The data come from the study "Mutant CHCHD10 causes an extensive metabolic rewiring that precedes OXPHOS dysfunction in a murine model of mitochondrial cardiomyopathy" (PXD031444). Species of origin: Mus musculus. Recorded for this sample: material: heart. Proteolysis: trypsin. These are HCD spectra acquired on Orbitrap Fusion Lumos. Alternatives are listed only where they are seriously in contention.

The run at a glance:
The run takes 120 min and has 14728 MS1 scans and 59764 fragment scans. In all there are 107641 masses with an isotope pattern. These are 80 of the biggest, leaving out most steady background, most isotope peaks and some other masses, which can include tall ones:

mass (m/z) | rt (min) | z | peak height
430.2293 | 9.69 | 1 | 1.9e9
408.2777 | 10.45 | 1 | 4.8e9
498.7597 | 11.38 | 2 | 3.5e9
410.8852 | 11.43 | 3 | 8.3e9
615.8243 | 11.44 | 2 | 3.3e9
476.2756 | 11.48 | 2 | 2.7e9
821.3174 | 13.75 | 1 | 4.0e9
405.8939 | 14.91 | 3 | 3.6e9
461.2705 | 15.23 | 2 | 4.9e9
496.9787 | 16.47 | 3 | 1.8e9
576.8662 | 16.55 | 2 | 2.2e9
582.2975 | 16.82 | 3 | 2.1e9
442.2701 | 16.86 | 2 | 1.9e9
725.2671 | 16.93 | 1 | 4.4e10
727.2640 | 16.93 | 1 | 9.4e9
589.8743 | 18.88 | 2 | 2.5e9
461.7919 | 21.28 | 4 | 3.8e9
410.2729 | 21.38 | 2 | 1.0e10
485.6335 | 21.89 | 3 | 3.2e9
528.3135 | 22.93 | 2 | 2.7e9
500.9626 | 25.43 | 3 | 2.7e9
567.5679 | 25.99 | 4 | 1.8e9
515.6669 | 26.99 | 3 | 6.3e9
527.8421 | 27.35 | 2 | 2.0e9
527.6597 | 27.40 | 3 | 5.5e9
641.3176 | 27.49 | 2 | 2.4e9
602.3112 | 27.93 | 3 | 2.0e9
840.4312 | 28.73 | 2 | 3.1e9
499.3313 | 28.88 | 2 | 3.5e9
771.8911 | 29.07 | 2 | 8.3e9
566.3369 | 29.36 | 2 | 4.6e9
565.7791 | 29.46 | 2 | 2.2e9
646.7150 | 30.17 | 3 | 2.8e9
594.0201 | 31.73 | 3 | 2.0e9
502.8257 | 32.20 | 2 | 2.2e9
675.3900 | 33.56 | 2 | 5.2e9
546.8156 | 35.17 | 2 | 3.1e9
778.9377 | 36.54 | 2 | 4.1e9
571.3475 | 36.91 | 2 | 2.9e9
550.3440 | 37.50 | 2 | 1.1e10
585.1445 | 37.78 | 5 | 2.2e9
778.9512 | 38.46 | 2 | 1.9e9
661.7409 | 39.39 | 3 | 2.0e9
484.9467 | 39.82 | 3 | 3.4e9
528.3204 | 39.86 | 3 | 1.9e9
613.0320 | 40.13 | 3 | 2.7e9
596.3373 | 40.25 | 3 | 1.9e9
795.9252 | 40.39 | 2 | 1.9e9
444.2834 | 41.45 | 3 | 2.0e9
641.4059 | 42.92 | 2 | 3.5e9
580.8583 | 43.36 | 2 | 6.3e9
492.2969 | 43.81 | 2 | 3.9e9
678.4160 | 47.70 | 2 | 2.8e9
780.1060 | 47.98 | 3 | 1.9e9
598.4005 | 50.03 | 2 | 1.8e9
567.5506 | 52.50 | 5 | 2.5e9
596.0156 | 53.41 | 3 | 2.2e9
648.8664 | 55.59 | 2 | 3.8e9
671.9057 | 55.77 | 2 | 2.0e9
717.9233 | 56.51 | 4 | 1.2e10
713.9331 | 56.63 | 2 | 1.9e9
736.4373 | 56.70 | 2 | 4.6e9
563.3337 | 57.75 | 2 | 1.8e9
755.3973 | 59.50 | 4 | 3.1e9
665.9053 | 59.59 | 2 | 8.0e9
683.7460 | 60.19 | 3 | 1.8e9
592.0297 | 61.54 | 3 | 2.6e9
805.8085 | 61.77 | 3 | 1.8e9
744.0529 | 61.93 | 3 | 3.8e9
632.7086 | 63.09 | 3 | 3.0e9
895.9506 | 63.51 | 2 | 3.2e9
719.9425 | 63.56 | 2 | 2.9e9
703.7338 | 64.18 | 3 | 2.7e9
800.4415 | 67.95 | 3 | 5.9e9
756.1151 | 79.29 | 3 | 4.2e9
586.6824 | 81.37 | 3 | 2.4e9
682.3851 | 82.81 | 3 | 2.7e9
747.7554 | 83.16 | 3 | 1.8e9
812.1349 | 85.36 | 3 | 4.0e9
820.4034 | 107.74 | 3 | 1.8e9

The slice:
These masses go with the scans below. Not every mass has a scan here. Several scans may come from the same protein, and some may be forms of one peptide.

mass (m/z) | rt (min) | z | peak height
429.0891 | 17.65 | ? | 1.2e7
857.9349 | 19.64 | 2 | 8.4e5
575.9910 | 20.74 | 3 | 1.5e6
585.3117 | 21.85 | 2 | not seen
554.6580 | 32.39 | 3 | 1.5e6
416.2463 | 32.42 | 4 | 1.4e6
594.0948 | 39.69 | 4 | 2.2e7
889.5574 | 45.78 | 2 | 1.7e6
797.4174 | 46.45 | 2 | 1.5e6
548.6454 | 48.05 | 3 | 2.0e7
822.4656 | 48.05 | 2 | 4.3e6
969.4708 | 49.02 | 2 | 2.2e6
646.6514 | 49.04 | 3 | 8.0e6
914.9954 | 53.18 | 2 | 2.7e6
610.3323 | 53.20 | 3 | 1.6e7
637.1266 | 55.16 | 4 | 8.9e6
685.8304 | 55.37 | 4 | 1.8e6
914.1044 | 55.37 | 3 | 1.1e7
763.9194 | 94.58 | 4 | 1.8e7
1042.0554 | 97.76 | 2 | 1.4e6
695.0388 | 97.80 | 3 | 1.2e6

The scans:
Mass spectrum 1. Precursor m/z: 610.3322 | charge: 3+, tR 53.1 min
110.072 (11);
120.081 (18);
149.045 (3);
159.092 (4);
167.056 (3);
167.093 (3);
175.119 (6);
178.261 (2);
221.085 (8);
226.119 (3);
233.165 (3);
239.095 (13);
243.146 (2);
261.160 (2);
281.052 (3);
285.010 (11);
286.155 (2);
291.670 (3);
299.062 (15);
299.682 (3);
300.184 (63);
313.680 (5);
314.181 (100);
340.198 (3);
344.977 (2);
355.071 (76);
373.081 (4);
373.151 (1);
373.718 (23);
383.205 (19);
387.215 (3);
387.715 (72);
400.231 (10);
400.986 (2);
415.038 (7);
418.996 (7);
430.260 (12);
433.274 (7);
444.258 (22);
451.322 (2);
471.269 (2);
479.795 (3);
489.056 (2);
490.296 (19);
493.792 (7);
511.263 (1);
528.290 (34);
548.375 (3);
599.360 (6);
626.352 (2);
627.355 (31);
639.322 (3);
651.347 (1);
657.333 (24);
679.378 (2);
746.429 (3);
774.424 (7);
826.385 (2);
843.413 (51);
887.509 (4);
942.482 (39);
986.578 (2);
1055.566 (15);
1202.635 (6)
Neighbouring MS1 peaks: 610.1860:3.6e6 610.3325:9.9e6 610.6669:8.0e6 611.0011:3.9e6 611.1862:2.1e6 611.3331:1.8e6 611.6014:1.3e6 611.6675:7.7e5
Marked peaks: y1 (175.119), y4 (400.231), y5 (471.269), y6 (528.290), y7 (657.333), y8 (843.413), y9 (942.482), y10 (1055.566), y11 (1202.635), b1 (433.274), b2 (490.296), b3 (627.355), b3++ (314.181), b4 (774.424), b4++ (387.715), b5 (887.509), b5++ (444.258), b6 (986.578), b6++ (493.792), b8++ (651.347), y3-NH3 (286.155), y4-NH3 (383.205), y6-NH3 (511.263), y7-H2O (639.322), y8-NH3 (826.385), a3 (599.360), a4 (746.429), internal-GAP (226.119), internal-FI-CO (233.165), internal-FI (261.160), internal-WEG (373.151), imm. H (110.072), imm. F (120.081), imm. W (159.092)
Best candidate: [TMTpro]-QGHFIVWEGAPGAR
Certainty: 0.99
Protein: Obscurin (Obscn, A2AAJ9)

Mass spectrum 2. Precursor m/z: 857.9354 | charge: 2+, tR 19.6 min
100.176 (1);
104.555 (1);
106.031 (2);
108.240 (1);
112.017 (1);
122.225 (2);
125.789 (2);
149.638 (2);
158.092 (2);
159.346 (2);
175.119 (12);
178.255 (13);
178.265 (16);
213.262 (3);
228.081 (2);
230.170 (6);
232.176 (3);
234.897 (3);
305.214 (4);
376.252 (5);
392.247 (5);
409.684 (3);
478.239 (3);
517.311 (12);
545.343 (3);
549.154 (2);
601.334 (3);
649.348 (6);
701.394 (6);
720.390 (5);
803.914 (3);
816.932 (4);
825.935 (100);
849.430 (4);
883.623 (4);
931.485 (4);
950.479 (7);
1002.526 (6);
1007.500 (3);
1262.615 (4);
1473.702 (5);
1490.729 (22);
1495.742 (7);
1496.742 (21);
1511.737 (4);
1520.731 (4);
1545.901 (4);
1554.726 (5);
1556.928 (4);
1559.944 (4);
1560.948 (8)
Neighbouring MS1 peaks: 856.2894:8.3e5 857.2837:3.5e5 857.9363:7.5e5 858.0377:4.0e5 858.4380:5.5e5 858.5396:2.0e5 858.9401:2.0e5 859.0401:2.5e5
Marked peaks: y1 (175.119), b1 (392.247), b3 (649.348), b4 (720.390), b6 (950.479), b7 (1007.500), y1-NH3 (158.092), y7-CH4SO (701.394), y9-CH4SO (931.485), y10-CH4SO (1002.526), b10-CH4SO (1262.615), p-CH4SO++ (825.935), p-NH3++ (849.430), whole tag (305.214)
Best candidate: [TMTpro]-SQEATEGTM[Oxidation]ATLR
Certainty: 0.90
Protein: Obscurin (Obscn, A2AAJ9)

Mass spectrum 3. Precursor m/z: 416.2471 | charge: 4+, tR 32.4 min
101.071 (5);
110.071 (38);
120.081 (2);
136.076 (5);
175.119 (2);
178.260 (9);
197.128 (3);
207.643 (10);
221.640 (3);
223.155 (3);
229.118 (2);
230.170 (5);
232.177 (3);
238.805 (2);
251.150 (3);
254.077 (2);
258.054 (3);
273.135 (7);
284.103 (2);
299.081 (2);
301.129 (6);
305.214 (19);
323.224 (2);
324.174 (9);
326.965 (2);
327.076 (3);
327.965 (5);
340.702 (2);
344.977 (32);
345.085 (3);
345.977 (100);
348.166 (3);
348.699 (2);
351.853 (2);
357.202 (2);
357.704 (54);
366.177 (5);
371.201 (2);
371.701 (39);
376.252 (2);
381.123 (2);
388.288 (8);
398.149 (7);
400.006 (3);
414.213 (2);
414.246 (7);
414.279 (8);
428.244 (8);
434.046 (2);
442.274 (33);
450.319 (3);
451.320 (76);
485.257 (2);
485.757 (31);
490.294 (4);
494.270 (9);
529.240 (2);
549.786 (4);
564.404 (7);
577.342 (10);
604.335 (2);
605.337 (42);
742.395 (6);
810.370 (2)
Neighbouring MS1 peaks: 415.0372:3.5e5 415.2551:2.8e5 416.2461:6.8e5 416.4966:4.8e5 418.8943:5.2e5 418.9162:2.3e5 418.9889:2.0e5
Marked peaks: y1 (451.320), y2 (564.404), b1 (442.274), b1++ (221.640), b2 (605.337), b3 (742.395), b3++ (371.701), b4++ (428.244), b5++ (485.757), b5+++ (324.174), b6++ (549.786), a1 (414.279), a2 (577.342), internal-HI-CO (223.155), internal-ID (229.118), internal-HI (251.150), internal-YH-CO (273.135), internal-YH (301.129), internal-HID (366.177), internal-YHI (414.213), internal-YHID (529.240), imm. Q (101.071), imm. H (110.071), imm. Y (136.076), whole tag (305.214)
Best candidate: [TMTpro]-HYHIDQLK[TMTpro]
Certainty: 0.99
Protein: Obscurin (Obscn, A2AAJ9)

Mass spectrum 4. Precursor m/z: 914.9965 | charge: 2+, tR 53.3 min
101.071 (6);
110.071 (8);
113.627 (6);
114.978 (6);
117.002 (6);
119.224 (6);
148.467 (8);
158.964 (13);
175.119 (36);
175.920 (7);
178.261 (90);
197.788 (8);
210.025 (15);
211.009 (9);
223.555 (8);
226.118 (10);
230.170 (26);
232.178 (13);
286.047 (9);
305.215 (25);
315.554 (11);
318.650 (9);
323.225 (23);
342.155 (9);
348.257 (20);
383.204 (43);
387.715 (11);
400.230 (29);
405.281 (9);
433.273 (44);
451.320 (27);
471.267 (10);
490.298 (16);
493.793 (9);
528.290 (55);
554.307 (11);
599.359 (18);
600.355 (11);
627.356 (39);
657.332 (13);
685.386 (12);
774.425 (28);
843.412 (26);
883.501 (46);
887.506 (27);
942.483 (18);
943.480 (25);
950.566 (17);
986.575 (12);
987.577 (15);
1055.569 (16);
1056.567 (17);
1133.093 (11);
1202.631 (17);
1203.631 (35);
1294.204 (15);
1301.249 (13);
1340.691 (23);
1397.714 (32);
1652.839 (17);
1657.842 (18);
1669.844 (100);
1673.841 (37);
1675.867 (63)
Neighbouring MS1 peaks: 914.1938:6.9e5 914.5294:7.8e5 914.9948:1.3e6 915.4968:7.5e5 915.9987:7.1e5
Same neutral mass as scan 1, at another charge and at about the same time. The peaks in common include scan 1's y4, y5, y6, y7, y8, y9, y10 and y11.
Marked peaks: y1 (175.119), y4 (400.230), y5 (471.267), y6 (528.290), y7 (657.332), y8 (843.412), y9 (942.483), y10 (1055.569), y11 (1202.631), b1 (433.273), b2 (490.298), b3 (627.356), b4 (774.425), b5 (887.506), b6 (986.575), y4-NH3 (383.204), a1 (405.281), a3 (599.359), internal-GAP (226.118), internal-GHF (342.155), imm. Q (101.071), imm. H (110.071), whole tag (305.215), b6 iso1 (987.577), y10 iso1 (1056.567)
Best candidate: [TMTpro]-QGHFIVWEGAPGAR
Certainty: 0.99
Protein: Obscurin (Obscn, A2AAJ9)

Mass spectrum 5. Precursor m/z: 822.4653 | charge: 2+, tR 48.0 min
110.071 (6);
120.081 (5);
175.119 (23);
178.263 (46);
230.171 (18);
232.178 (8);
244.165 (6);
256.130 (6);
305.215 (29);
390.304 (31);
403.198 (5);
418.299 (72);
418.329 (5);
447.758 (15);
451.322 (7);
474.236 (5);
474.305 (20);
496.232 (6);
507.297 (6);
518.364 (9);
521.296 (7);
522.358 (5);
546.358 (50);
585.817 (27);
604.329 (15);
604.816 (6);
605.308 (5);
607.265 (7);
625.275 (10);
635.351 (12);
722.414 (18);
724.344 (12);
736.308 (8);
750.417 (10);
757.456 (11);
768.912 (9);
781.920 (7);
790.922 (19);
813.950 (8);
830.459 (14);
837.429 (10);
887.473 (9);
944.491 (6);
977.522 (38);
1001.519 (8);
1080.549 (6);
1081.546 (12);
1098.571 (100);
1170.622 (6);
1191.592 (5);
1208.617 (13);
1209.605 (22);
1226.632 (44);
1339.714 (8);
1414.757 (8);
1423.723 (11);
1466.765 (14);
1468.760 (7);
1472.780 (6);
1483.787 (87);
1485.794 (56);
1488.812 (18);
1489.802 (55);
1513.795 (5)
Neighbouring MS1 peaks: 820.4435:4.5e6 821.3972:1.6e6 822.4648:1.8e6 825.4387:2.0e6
Marked peaks: y1 (175.119), y4 (474.305), y6 (750.417), y7 (887.473), y8 (944.491), y9 (1001.519), y10 (1098.571), y11 (1226.632), b1 (418.299), b2 (546.358), b5 (757.456), b6++ (447.758), b7++ (521.296), b8 (1170.622), b8++ (585.817), b9++ (635.351), y10-NH3 (1081.546), y11-H2O (1208.617), y11-NH3 (1209.605), y11-H2O++ (604.816), y11-NH3++ (605.308), a1 (390.304), a2 (518.364), p-NH3++ (813.950), internal-PGGHF (496.232), internal-PGGHFE (625.275), imm. H (110.071), imm. F (120.081), whole tag (305.215)
Best candidate: [TMTpro]-IQPGGHFEVLSR
Certainty: 0.99
Protein: Obscurin (Obscn, A2AAJ9)

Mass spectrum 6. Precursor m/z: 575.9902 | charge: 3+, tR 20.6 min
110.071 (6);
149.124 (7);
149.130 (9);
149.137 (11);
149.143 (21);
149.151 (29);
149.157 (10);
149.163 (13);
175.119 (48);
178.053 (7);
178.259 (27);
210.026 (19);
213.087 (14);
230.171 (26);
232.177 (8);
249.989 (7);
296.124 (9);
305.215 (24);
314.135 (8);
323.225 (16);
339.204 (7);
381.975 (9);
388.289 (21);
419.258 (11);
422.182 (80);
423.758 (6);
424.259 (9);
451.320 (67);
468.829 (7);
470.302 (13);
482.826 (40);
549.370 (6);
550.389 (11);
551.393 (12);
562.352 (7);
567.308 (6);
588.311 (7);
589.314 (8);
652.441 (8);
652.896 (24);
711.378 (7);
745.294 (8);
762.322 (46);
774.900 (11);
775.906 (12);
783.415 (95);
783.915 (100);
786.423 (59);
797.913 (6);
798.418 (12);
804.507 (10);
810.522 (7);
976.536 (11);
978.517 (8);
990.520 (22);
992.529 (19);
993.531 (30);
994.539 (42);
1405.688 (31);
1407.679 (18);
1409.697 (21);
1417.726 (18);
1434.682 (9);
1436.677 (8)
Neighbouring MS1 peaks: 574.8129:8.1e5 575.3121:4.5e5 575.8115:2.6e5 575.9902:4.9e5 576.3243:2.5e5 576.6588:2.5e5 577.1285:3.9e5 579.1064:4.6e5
Marked peaks: y1 (175.119), y3 (422.182), y6 (762.322), b1 (419.258), b3++ (482.826), b6++ (652.896), y6-NH3 (745.294), whole tag (305.215)
Best candidate: [TMTpro]-NLK[TMTpro]PQDSC[Carbamidomethyl]R
Certainty: 0.95
Protein: Obscurin (Obscn, A2AAJ9)

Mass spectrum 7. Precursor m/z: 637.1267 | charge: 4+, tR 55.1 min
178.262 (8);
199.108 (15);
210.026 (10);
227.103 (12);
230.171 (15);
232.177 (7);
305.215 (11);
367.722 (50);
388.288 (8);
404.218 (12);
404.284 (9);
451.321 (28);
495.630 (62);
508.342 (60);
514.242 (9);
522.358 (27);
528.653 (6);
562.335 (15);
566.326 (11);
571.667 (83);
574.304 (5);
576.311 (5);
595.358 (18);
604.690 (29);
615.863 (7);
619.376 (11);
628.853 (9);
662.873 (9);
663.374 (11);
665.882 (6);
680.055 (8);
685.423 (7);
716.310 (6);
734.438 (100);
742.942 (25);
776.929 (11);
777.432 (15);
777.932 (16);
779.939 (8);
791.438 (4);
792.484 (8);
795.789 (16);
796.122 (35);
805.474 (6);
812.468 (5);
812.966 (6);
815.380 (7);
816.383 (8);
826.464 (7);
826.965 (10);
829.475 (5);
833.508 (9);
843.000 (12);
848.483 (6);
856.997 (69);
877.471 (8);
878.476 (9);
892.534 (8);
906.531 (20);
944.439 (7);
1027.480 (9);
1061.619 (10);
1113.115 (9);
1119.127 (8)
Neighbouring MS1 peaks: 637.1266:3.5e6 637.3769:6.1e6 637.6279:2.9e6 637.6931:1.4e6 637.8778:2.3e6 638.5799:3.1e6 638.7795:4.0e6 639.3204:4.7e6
Marked peaks: y1 (451.321), y2 (508.342), y4 (734.438), y4++ (367.722), y5 (833.508), y7 (1061.619), b6++ (685.423), b7++ (742.942), b7+++ (495.630), b8+++ (528.653), b9++ (856.997), b9+++ (571.667), b10++ (906.531), b10+++ (604.690), b12+++ (680.055), y3-H2O (619.376), b4-NH3++ (404.218), b9-NH3++ (848.483), internal-PE-CO (199.108), internal-PE (227.103), whole tag (305.215)
Best candidate: [TMTpro]-FRESLK[TMTpro]DVEVPEGK[TMTpro]
Certainty: 0.99
Protein: Obscurin (Obscn, A2AAJ9)

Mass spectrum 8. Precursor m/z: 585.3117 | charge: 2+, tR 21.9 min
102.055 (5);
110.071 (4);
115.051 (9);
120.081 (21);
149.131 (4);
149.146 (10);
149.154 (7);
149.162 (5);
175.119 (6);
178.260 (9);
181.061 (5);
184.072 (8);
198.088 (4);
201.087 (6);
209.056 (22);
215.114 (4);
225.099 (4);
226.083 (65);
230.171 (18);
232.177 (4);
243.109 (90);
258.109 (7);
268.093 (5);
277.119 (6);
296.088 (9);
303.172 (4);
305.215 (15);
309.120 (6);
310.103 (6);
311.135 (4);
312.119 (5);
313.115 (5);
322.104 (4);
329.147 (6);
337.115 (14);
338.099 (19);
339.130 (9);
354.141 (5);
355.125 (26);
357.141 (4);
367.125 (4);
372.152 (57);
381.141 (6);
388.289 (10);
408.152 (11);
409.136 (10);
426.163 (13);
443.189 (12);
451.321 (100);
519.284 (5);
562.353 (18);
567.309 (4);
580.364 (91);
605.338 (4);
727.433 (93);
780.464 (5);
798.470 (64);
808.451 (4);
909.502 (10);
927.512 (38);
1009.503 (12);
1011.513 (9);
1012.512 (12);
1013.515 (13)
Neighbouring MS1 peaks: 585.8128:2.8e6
Marked peaks: y1 (451.321), y2 (580.364), y3 (727.433), y4 (798.470), y5 (927.512), b2 (243.109), b3 (372.152), b4 (443.189), y2-H2O (562.353), y4-H2O (780.464), y5-H2O (909.502), y6-H2O++ (519.284), b2-H2O (225.099), b2-NH3 (226.083), b3-H2O (354.141), b3-NH3 (355.125), b4-NH3 (426.163), a2 (215.114), internal-EA (201.087), internal-QE (258.109), internal-FE (277.119), internal-QEA-H2O (311.135), internal-QEA (329.147), imm. E (102.055), imm. F (120.081), whole tag (305.215)
Best candidate: NQEAFEK[TMTpro]
Certainty: 0.99
Protein: Obscurin (Obscn, A2AAJ9)

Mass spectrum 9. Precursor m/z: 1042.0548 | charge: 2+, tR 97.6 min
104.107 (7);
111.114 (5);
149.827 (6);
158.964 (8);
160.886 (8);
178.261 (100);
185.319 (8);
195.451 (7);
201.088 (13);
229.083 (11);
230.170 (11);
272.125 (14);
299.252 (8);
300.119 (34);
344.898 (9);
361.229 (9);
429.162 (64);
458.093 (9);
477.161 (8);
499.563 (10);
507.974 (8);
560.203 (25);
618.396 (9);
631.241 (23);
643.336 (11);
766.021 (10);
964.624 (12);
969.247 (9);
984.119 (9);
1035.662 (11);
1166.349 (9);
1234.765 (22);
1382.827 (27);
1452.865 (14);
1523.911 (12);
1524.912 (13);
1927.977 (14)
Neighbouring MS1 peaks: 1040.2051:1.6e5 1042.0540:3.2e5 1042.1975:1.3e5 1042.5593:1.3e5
Marked peaks: y5 (964.624), y6 (1035.662), y9 (1234.765), y11 (1452.865), y12 (1523.911), b2 (229.083), b3 (300.119), b4 (429.162), b5 (560.203), b6 (631.241), a2 (201.088), a3 (272.125), y12 iso1 (1524.912)
Best candidate: [Acetyl]-ADAEMAAFGAAAPFLRK[TMTpro]
Certainty: 0.99
Protein: Myosin-7 (Myh7, Q91Z83)

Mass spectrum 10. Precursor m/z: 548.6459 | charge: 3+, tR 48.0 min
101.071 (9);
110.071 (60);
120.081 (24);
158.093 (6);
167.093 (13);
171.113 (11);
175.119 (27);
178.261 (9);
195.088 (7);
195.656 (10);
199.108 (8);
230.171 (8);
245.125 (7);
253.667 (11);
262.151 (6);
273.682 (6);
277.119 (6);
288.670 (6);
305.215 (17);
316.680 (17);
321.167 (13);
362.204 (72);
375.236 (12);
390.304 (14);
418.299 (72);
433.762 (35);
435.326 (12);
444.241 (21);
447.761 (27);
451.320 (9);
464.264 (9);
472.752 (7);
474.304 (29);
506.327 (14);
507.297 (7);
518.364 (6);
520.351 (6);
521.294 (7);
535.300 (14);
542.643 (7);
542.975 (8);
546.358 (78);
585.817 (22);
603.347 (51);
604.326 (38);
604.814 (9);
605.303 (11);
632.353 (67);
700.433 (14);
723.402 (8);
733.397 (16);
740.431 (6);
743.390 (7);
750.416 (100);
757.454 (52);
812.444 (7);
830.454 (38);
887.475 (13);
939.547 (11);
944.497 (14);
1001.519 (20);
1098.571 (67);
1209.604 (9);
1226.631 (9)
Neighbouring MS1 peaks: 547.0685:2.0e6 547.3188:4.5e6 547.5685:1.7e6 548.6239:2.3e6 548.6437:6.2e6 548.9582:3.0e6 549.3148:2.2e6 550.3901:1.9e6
Same neutral mass as scan 5, at another charge and at about the same time. The peaks in common include that scan's y1, y4, y6, y7, y8, y9, y10 and y11.
Marked peaks: y1 (175.119), y2 (262.151), y3 (375.236), y4 (474.304), y5 (603.347), y6 (750.416), y7 (887.475), y7++ (444.241), y8 (944.497), y8++ (472.752), y9 (1001.519), y10 (1098.571), y11 (1226.631), b1 (418.299), b2 (546.358), b4 (700.433), b5 (757.454), b6++ (447.761), b7++ (521.294), b8++ (585.817), y1-NH3 (158.093), y2-NH3 (245.125), y11-NH3 (1209.604), y11-H2O++ (604.814), y11-NH3++ (605.303), b5-NH3 (740.431), a1 (390.304), a2 (518.364), p-H2O+++ (542.643), p-NH3+++ (542.975), internal-GH-CO (167.093), internal-GH (195.088), internal-FE (277.119), imm. Q (101.071), imm. H (110.071), imm. F (120.081), whole tag (305.215)
Best candidate: [TMTpro]-IQPGGHFEVLSR
Certainty: 0.99
Protein: Obscurin (Obscn, A2AAJ9)

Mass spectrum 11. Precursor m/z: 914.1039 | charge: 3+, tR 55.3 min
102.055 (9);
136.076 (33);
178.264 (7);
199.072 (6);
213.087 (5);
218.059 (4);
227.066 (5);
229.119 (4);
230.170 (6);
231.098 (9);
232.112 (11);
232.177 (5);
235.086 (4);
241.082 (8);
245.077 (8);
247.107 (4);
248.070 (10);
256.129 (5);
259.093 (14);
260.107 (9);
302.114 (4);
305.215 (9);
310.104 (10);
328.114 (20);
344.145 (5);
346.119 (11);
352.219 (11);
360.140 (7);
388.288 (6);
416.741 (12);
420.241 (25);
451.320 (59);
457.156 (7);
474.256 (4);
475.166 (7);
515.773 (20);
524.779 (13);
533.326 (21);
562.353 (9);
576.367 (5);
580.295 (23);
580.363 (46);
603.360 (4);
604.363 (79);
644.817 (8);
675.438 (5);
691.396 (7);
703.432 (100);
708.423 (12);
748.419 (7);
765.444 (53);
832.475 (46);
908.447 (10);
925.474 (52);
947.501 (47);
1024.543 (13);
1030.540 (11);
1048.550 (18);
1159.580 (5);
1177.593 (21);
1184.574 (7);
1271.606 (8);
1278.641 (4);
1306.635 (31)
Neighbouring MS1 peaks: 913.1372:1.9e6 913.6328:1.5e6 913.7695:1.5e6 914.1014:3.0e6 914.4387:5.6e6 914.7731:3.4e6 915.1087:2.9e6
Marked peaks: y1 (451.320), y2 (580.363), y3 (708.423), y4 (765.444), y5 (925.474), y6 (1024.543), y7 (1184.574), y8 (1271.606), b1 (420.241), b2 (533.326), b3 (604.363), b4 (703.432), b5 (832.475), b6 (947.501), b7 (1048.550), b8 (1177.593), b9 (1306.635), y2-H2O (562.353), y3-NH3 (691.396), y4-NH3 (748.419), y5-NH3 (908.447), b7-H2O (1030.540), b8-H2O (1159.580), a3 (576.367), a4 (675.438), a9 (1278.641), internal-TE-H2O (213.087), internal-C[Carbamidomethyl]G (218.059), internal-ED-H2O (227.066), internal-VE (229.119), internal-TE (231.098), internal-C[Carbamidomethyl]V-CO (232.112), internal-EE-H2O (241.082), internal-ED (245.077), internal-SC[Carbamidomethyl] (248.070), internal-EE (259.093), internal-C[Carbamidomethyl]V (260.107), internal-VED (344.145), internal-C[Carbamidomethyl]GQ (346.119), internal-TEE (360.140), internal-EDTE (475.166), imm. E (102.055), imm. Y (136.076), whole tag (305.215)
Best candidate: [TMTpro]-DLAVEDTEEYSC[Carbamidomethyl]VC[Carbamidomethyl]GQEK[TMTpro]
Certainty: 0.99
Protein: Obscurin (Obscn, A2AAJ9)

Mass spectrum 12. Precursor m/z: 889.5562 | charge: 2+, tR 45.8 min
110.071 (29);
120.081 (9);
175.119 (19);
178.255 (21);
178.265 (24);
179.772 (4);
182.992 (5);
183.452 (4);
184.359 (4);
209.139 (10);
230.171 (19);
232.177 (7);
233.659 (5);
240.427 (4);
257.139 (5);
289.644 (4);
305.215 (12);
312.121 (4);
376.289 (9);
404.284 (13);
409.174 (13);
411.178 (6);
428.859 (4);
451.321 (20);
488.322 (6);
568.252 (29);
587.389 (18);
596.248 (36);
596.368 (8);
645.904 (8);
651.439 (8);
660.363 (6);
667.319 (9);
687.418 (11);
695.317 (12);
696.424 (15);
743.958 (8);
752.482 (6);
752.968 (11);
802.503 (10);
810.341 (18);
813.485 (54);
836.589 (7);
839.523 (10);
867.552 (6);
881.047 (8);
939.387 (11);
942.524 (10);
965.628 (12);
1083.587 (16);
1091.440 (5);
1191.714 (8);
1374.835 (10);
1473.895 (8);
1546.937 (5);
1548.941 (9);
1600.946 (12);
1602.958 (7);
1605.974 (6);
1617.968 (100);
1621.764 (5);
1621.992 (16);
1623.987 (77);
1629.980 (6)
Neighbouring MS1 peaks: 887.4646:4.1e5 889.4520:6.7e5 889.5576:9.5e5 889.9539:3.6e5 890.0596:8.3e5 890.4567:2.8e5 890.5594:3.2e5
Marked peaks: y1 (175.119), y4 (488.322), y5 (587.389), y7 (813.485), y8 (942.524), y9 (1374.835), b1 (404.284), b2 (836.589), b3 (965.628), b5 (1191.714), b5++ (596.368), b6++ (645.904), b7++ (696.424), b8++ (752.968), b9++ (802.503), b7-H2O++ (687.418), b8-H2O++ (743.958), a1 (376.289), p-NH3++ (881.047), whole tag (305.215)
Best candidate: [TMTpro]-VK[TMTpro]EPEVTIVR
Certainty: 0.99
Protein: Obscurin (Obscn, A2AAJ9)

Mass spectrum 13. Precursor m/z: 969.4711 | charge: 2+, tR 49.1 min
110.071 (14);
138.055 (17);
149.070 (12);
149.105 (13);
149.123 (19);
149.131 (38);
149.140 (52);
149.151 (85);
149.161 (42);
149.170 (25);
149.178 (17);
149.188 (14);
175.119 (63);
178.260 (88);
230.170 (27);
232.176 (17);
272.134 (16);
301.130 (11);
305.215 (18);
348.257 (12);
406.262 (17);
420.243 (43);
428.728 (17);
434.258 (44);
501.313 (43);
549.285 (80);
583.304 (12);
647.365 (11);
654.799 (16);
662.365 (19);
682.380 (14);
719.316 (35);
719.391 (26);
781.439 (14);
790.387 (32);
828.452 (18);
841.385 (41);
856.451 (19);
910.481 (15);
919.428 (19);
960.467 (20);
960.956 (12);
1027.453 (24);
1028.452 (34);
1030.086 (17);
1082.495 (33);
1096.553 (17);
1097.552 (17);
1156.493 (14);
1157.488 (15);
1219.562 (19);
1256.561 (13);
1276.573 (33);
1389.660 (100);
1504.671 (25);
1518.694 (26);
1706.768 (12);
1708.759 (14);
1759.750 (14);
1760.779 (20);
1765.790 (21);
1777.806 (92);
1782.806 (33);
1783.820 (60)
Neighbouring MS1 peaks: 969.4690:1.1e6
Marked peaks: y1 (175.119), y4 (501.313), y6 (790.387), y7 (919.428), y8 (1082.495), y9 (1219.562), y10 (1276.573), y11 (1389.660), y12 (1504.671), b1 (434.258), b2 (549.285), b3 (662.365), b4 (719.391), b5 (856.451), b8++ (654.799), b9++ (719.316), y2-NH3 (272.134), a1 (406.262), a5 (828.452), p-H2O++ (960.467), p-NH3++ (960.956), imm. H (110.071), whole tag (305.215)
Best candidate: [TMTpro]-EDLGHYEC[Carbamidomethyl]ELVNR
Certainty: 0.99
Protein: Obscurin (Obscn, A2AAJ9)

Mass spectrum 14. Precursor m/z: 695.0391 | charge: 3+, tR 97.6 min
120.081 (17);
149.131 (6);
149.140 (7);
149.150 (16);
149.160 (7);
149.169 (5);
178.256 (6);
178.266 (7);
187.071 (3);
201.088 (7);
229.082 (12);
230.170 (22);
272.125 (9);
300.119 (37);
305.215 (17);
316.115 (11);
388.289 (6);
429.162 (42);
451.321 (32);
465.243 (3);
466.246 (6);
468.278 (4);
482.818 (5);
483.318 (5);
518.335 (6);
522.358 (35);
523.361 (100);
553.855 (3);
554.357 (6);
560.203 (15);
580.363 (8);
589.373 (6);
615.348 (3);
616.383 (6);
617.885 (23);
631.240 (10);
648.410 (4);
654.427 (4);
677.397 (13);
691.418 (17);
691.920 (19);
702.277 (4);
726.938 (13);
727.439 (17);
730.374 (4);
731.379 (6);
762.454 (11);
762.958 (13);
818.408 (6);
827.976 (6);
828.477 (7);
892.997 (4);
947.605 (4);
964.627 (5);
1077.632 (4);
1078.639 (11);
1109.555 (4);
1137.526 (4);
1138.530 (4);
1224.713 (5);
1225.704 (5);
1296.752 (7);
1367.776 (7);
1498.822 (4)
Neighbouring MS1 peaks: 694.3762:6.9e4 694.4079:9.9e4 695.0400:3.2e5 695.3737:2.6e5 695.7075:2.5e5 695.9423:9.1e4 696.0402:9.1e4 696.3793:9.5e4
Same neutral mass as scan 9, at another charge and at about the same time. Shared peaks include that scan's b2, b3, b4, b5, b6 and y5.
Marked peaks: y1 (451.321), y5 (964.627), y5++ (482.818), y6++ (518.335), y7++ (553.855), y8++ (589.373), y9++ (617.885), y10++ (691.418), y11++ (726.938), y12++ (762.454), y13++ (827.976), b2 (229.082), b3 (300.119), b4 (429.162), b5 (560.203), b6 (631.240), b7 (702.277), y5-NH3 (947.605), a2 (201.088), a3 (272.125), internal-DAE (316.115), imm. F (120.081), whole tag (305.215), y5++ iso1 (483.318), y10++ iso1 (691.920), y11++ iso1 (727.439), y12++ iso1 (762.958), y13++ iso1 (828.477)
Best candidate: [Acetyl]-ADAEMAAFGAAAPFLRK[TMTpro]
Certainty: 0.99
Protein: Myosin-7 (Myh7, Q91Z83)

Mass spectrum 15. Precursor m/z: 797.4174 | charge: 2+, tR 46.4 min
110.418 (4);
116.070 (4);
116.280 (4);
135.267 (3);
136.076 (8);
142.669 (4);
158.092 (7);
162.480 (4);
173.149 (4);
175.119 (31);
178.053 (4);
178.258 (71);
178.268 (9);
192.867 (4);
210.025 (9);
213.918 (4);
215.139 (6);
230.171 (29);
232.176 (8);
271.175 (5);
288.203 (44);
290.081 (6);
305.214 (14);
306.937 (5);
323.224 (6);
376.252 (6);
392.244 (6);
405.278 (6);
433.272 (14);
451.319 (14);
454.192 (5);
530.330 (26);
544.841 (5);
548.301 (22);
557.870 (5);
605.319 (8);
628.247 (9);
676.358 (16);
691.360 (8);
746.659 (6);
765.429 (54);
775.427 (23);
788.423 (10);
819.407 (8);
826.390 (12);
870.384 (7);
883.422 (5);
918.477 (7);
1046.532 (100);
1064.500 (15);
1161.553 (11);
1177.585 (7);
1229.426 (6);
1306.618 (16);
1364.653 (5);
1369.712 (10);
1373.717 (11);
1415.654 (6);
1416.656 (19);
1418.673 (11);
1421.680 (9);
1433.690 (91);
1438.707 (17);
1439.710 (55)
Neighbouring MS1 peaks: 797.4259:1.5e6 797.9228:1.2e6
Marked peaks: y1 (175.119), y2 (288.203), y4 (530.330), y6 (819.407), y7 (918.477), y9 (1046.532), y10 (1161.553), b1 (433.272), b2 (548.301), b3 (605.319), b4 (676.358), b5 (775.427), b7 (1064.500), b8 (1177.585), b9 (1306.618), y1-NH3 (158.092), y2-NH3 (271.175), a1 (405.278), whole tag (305.214)
Best candidate: [TMTpro]-QDGAVC[Carbamidomethyl]ELEIR
Certainty: 0.99
Protein: Obscurin (Obscn, A2AAJ9)

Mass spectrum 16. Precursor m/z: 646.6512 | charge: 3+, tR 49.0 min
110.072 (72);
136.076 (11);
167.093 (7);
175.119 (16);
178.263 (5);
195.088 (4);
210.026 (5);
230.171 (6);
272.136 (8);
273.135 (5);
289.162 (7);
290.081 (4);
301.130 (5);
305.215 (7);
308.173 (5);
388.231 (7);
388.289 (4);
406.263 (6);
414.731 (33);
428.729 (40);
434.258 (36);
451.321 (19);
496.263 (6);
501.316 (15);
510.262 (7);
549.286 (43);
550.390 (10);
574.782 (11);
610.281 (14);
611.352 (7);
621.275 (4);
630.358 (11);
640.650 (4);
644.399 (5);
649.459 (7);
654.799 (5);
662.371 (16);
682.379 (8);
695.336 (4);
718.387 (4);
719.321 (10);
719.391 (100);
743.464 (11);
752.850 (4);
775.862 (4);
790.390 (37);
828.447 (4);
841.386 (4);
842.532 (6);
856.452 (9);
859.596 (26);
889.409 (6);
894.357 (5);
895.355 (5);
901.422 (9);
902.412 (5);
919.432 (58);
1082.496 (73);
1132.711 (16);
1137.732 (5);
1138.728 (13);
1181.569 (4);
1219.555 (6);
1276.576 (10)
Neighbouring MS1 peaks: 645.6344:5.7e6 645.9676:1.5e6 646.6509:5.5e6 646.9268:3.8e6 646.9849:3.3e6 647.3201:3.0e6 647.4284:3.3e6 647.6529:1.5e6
The same neutral mass as scan 13, in a different charge state and at about the same time. The peaks in common include that scan's b9++, y1, y4, y6, y7, y8, y9 and y10.
Marked peaks: y1 (175.119), y2 (289.162), y3 (388.231), y4 (501.316), y5 (630.358), y6 (790.390), y7 (919.432), y8 (1082.496), y9 (1219.555), y9++ (610.281), y10 (1276.576), y11++ (695.336), y12++ (752.850), b1 (434.258), b2 (549.286), b3 (662.371), b4 (719.391), b5 (856.452), b5++ (428.729), b6++ (510.262), b7++ (574.782), b8++ (654.799), b9++ (719.321), b10++ (775.862), y2-NH3 (272.136), y7-H2O (901.422), y7-NH3 (902.412), a1 (406.263), p-H2O+++ (640.650), internal-GH-CO (167.093), internal-GH (195.088), internal-HY-CO (273.135), internal-EC[Carbamidomethyl] (290.081), internal-HY (301.130), internal-LGH (308.173), imm. H (110.072), imm. Y (136.076), whole tag (305.215)
Best candidate: [TMTpro]-EDLGHYEC[Carbamidomethyl]ELVNR
Certainty: 0.99
Protein: Obscurin (Obscn, A2AAJ9)

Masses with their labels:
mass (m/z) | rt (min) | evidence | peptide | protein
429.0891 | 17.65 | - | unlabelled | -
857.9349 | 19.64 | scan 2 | [TMTpro]-SQEATEGTM[Oxidation]ATLR | Obscn
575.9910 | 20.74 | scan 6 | [TMTpro]-NLK[TMTpro]PQDSC[Carbamidomethyl]R | Obscn
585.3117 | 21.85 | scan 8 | NQEAFEK[TMTpro] | Obscn
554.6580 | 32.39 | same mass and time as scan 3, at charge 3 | [TMTpro]-HYHIDQLK[TMTpro] | Obscn
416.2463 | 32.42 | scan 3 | [TMTpro]-HYHIDQLK[TMTpro] | Obscn
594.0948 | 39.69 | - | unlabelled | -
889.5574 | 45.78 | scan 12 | [TMTpro]-VK[TMTpro]EPEVTIVR | Obscn
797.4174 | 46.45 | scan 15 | [TMTpro]-QDGAVC[Carbamidomethyl]ELEIR | Obscn
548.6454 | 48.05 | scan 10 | [TMTpro]-IQPGGHFEVLSR | Obscn
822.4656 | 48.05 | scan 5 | [TMTpro]-IQPGGHFEVLSR | Obscn
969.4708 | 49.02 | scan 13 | [TMTpro]-EDLGHYEC[Carbamidomethyl]ELVNR | Obscn
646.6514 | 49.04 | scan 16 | [TMTpro]-EDLGHYEC[Carbamidomethyl]ELVNR | Obscn
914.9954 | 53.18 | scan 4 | [TMTpro]-QGHFIVWEGAPGAR | Obscn
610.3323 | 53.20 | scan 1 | [TMTpro]-QGHFIVWEGAPGAR | Obscn
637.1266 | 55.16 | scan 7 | [TMTpro]-FRESLK[TMTpro]DVEVPEGK[TMTpro] | Obscn
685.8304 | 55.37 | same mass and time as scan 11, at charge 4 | [TMTpro]-DLAVEDTEEYSC[Carbamidomethyl]VC[Carbamidomethyl]GQEK[TMTpro] | Obscn
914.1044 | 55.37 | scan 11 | [TMTpro]-DLAVEDTEEYSC[Carbamidomethyl]VC[Carbamidomethyl]GQEK[TMTpro] | Obscn
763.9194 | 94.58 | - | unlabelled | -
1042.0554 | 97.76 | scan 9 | [Acetyl]-ADAEMAAFGAAAPFLRK[TMTpro] | Myh7
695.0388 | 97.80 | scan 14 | [Acetyl]-ADAEMAAFGAAAPFLRK[TMTpro] | Myh7

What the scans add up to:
- Scans 1, 2, 3, 4, 5, 6, 7, 8, 10, 11, 12, 13, 15 and 16: 11 peptides of Obscurin (Obscn, A2AAJ9). These scans cover residues 3619-3632, 4139-4151, 4718-4735, 4795-4805, 5099-5108, 5349-5357, 5611-5622, 5892-5899, 6723-6729, 6848-6861 and 7124-7136 of its 8886 residues.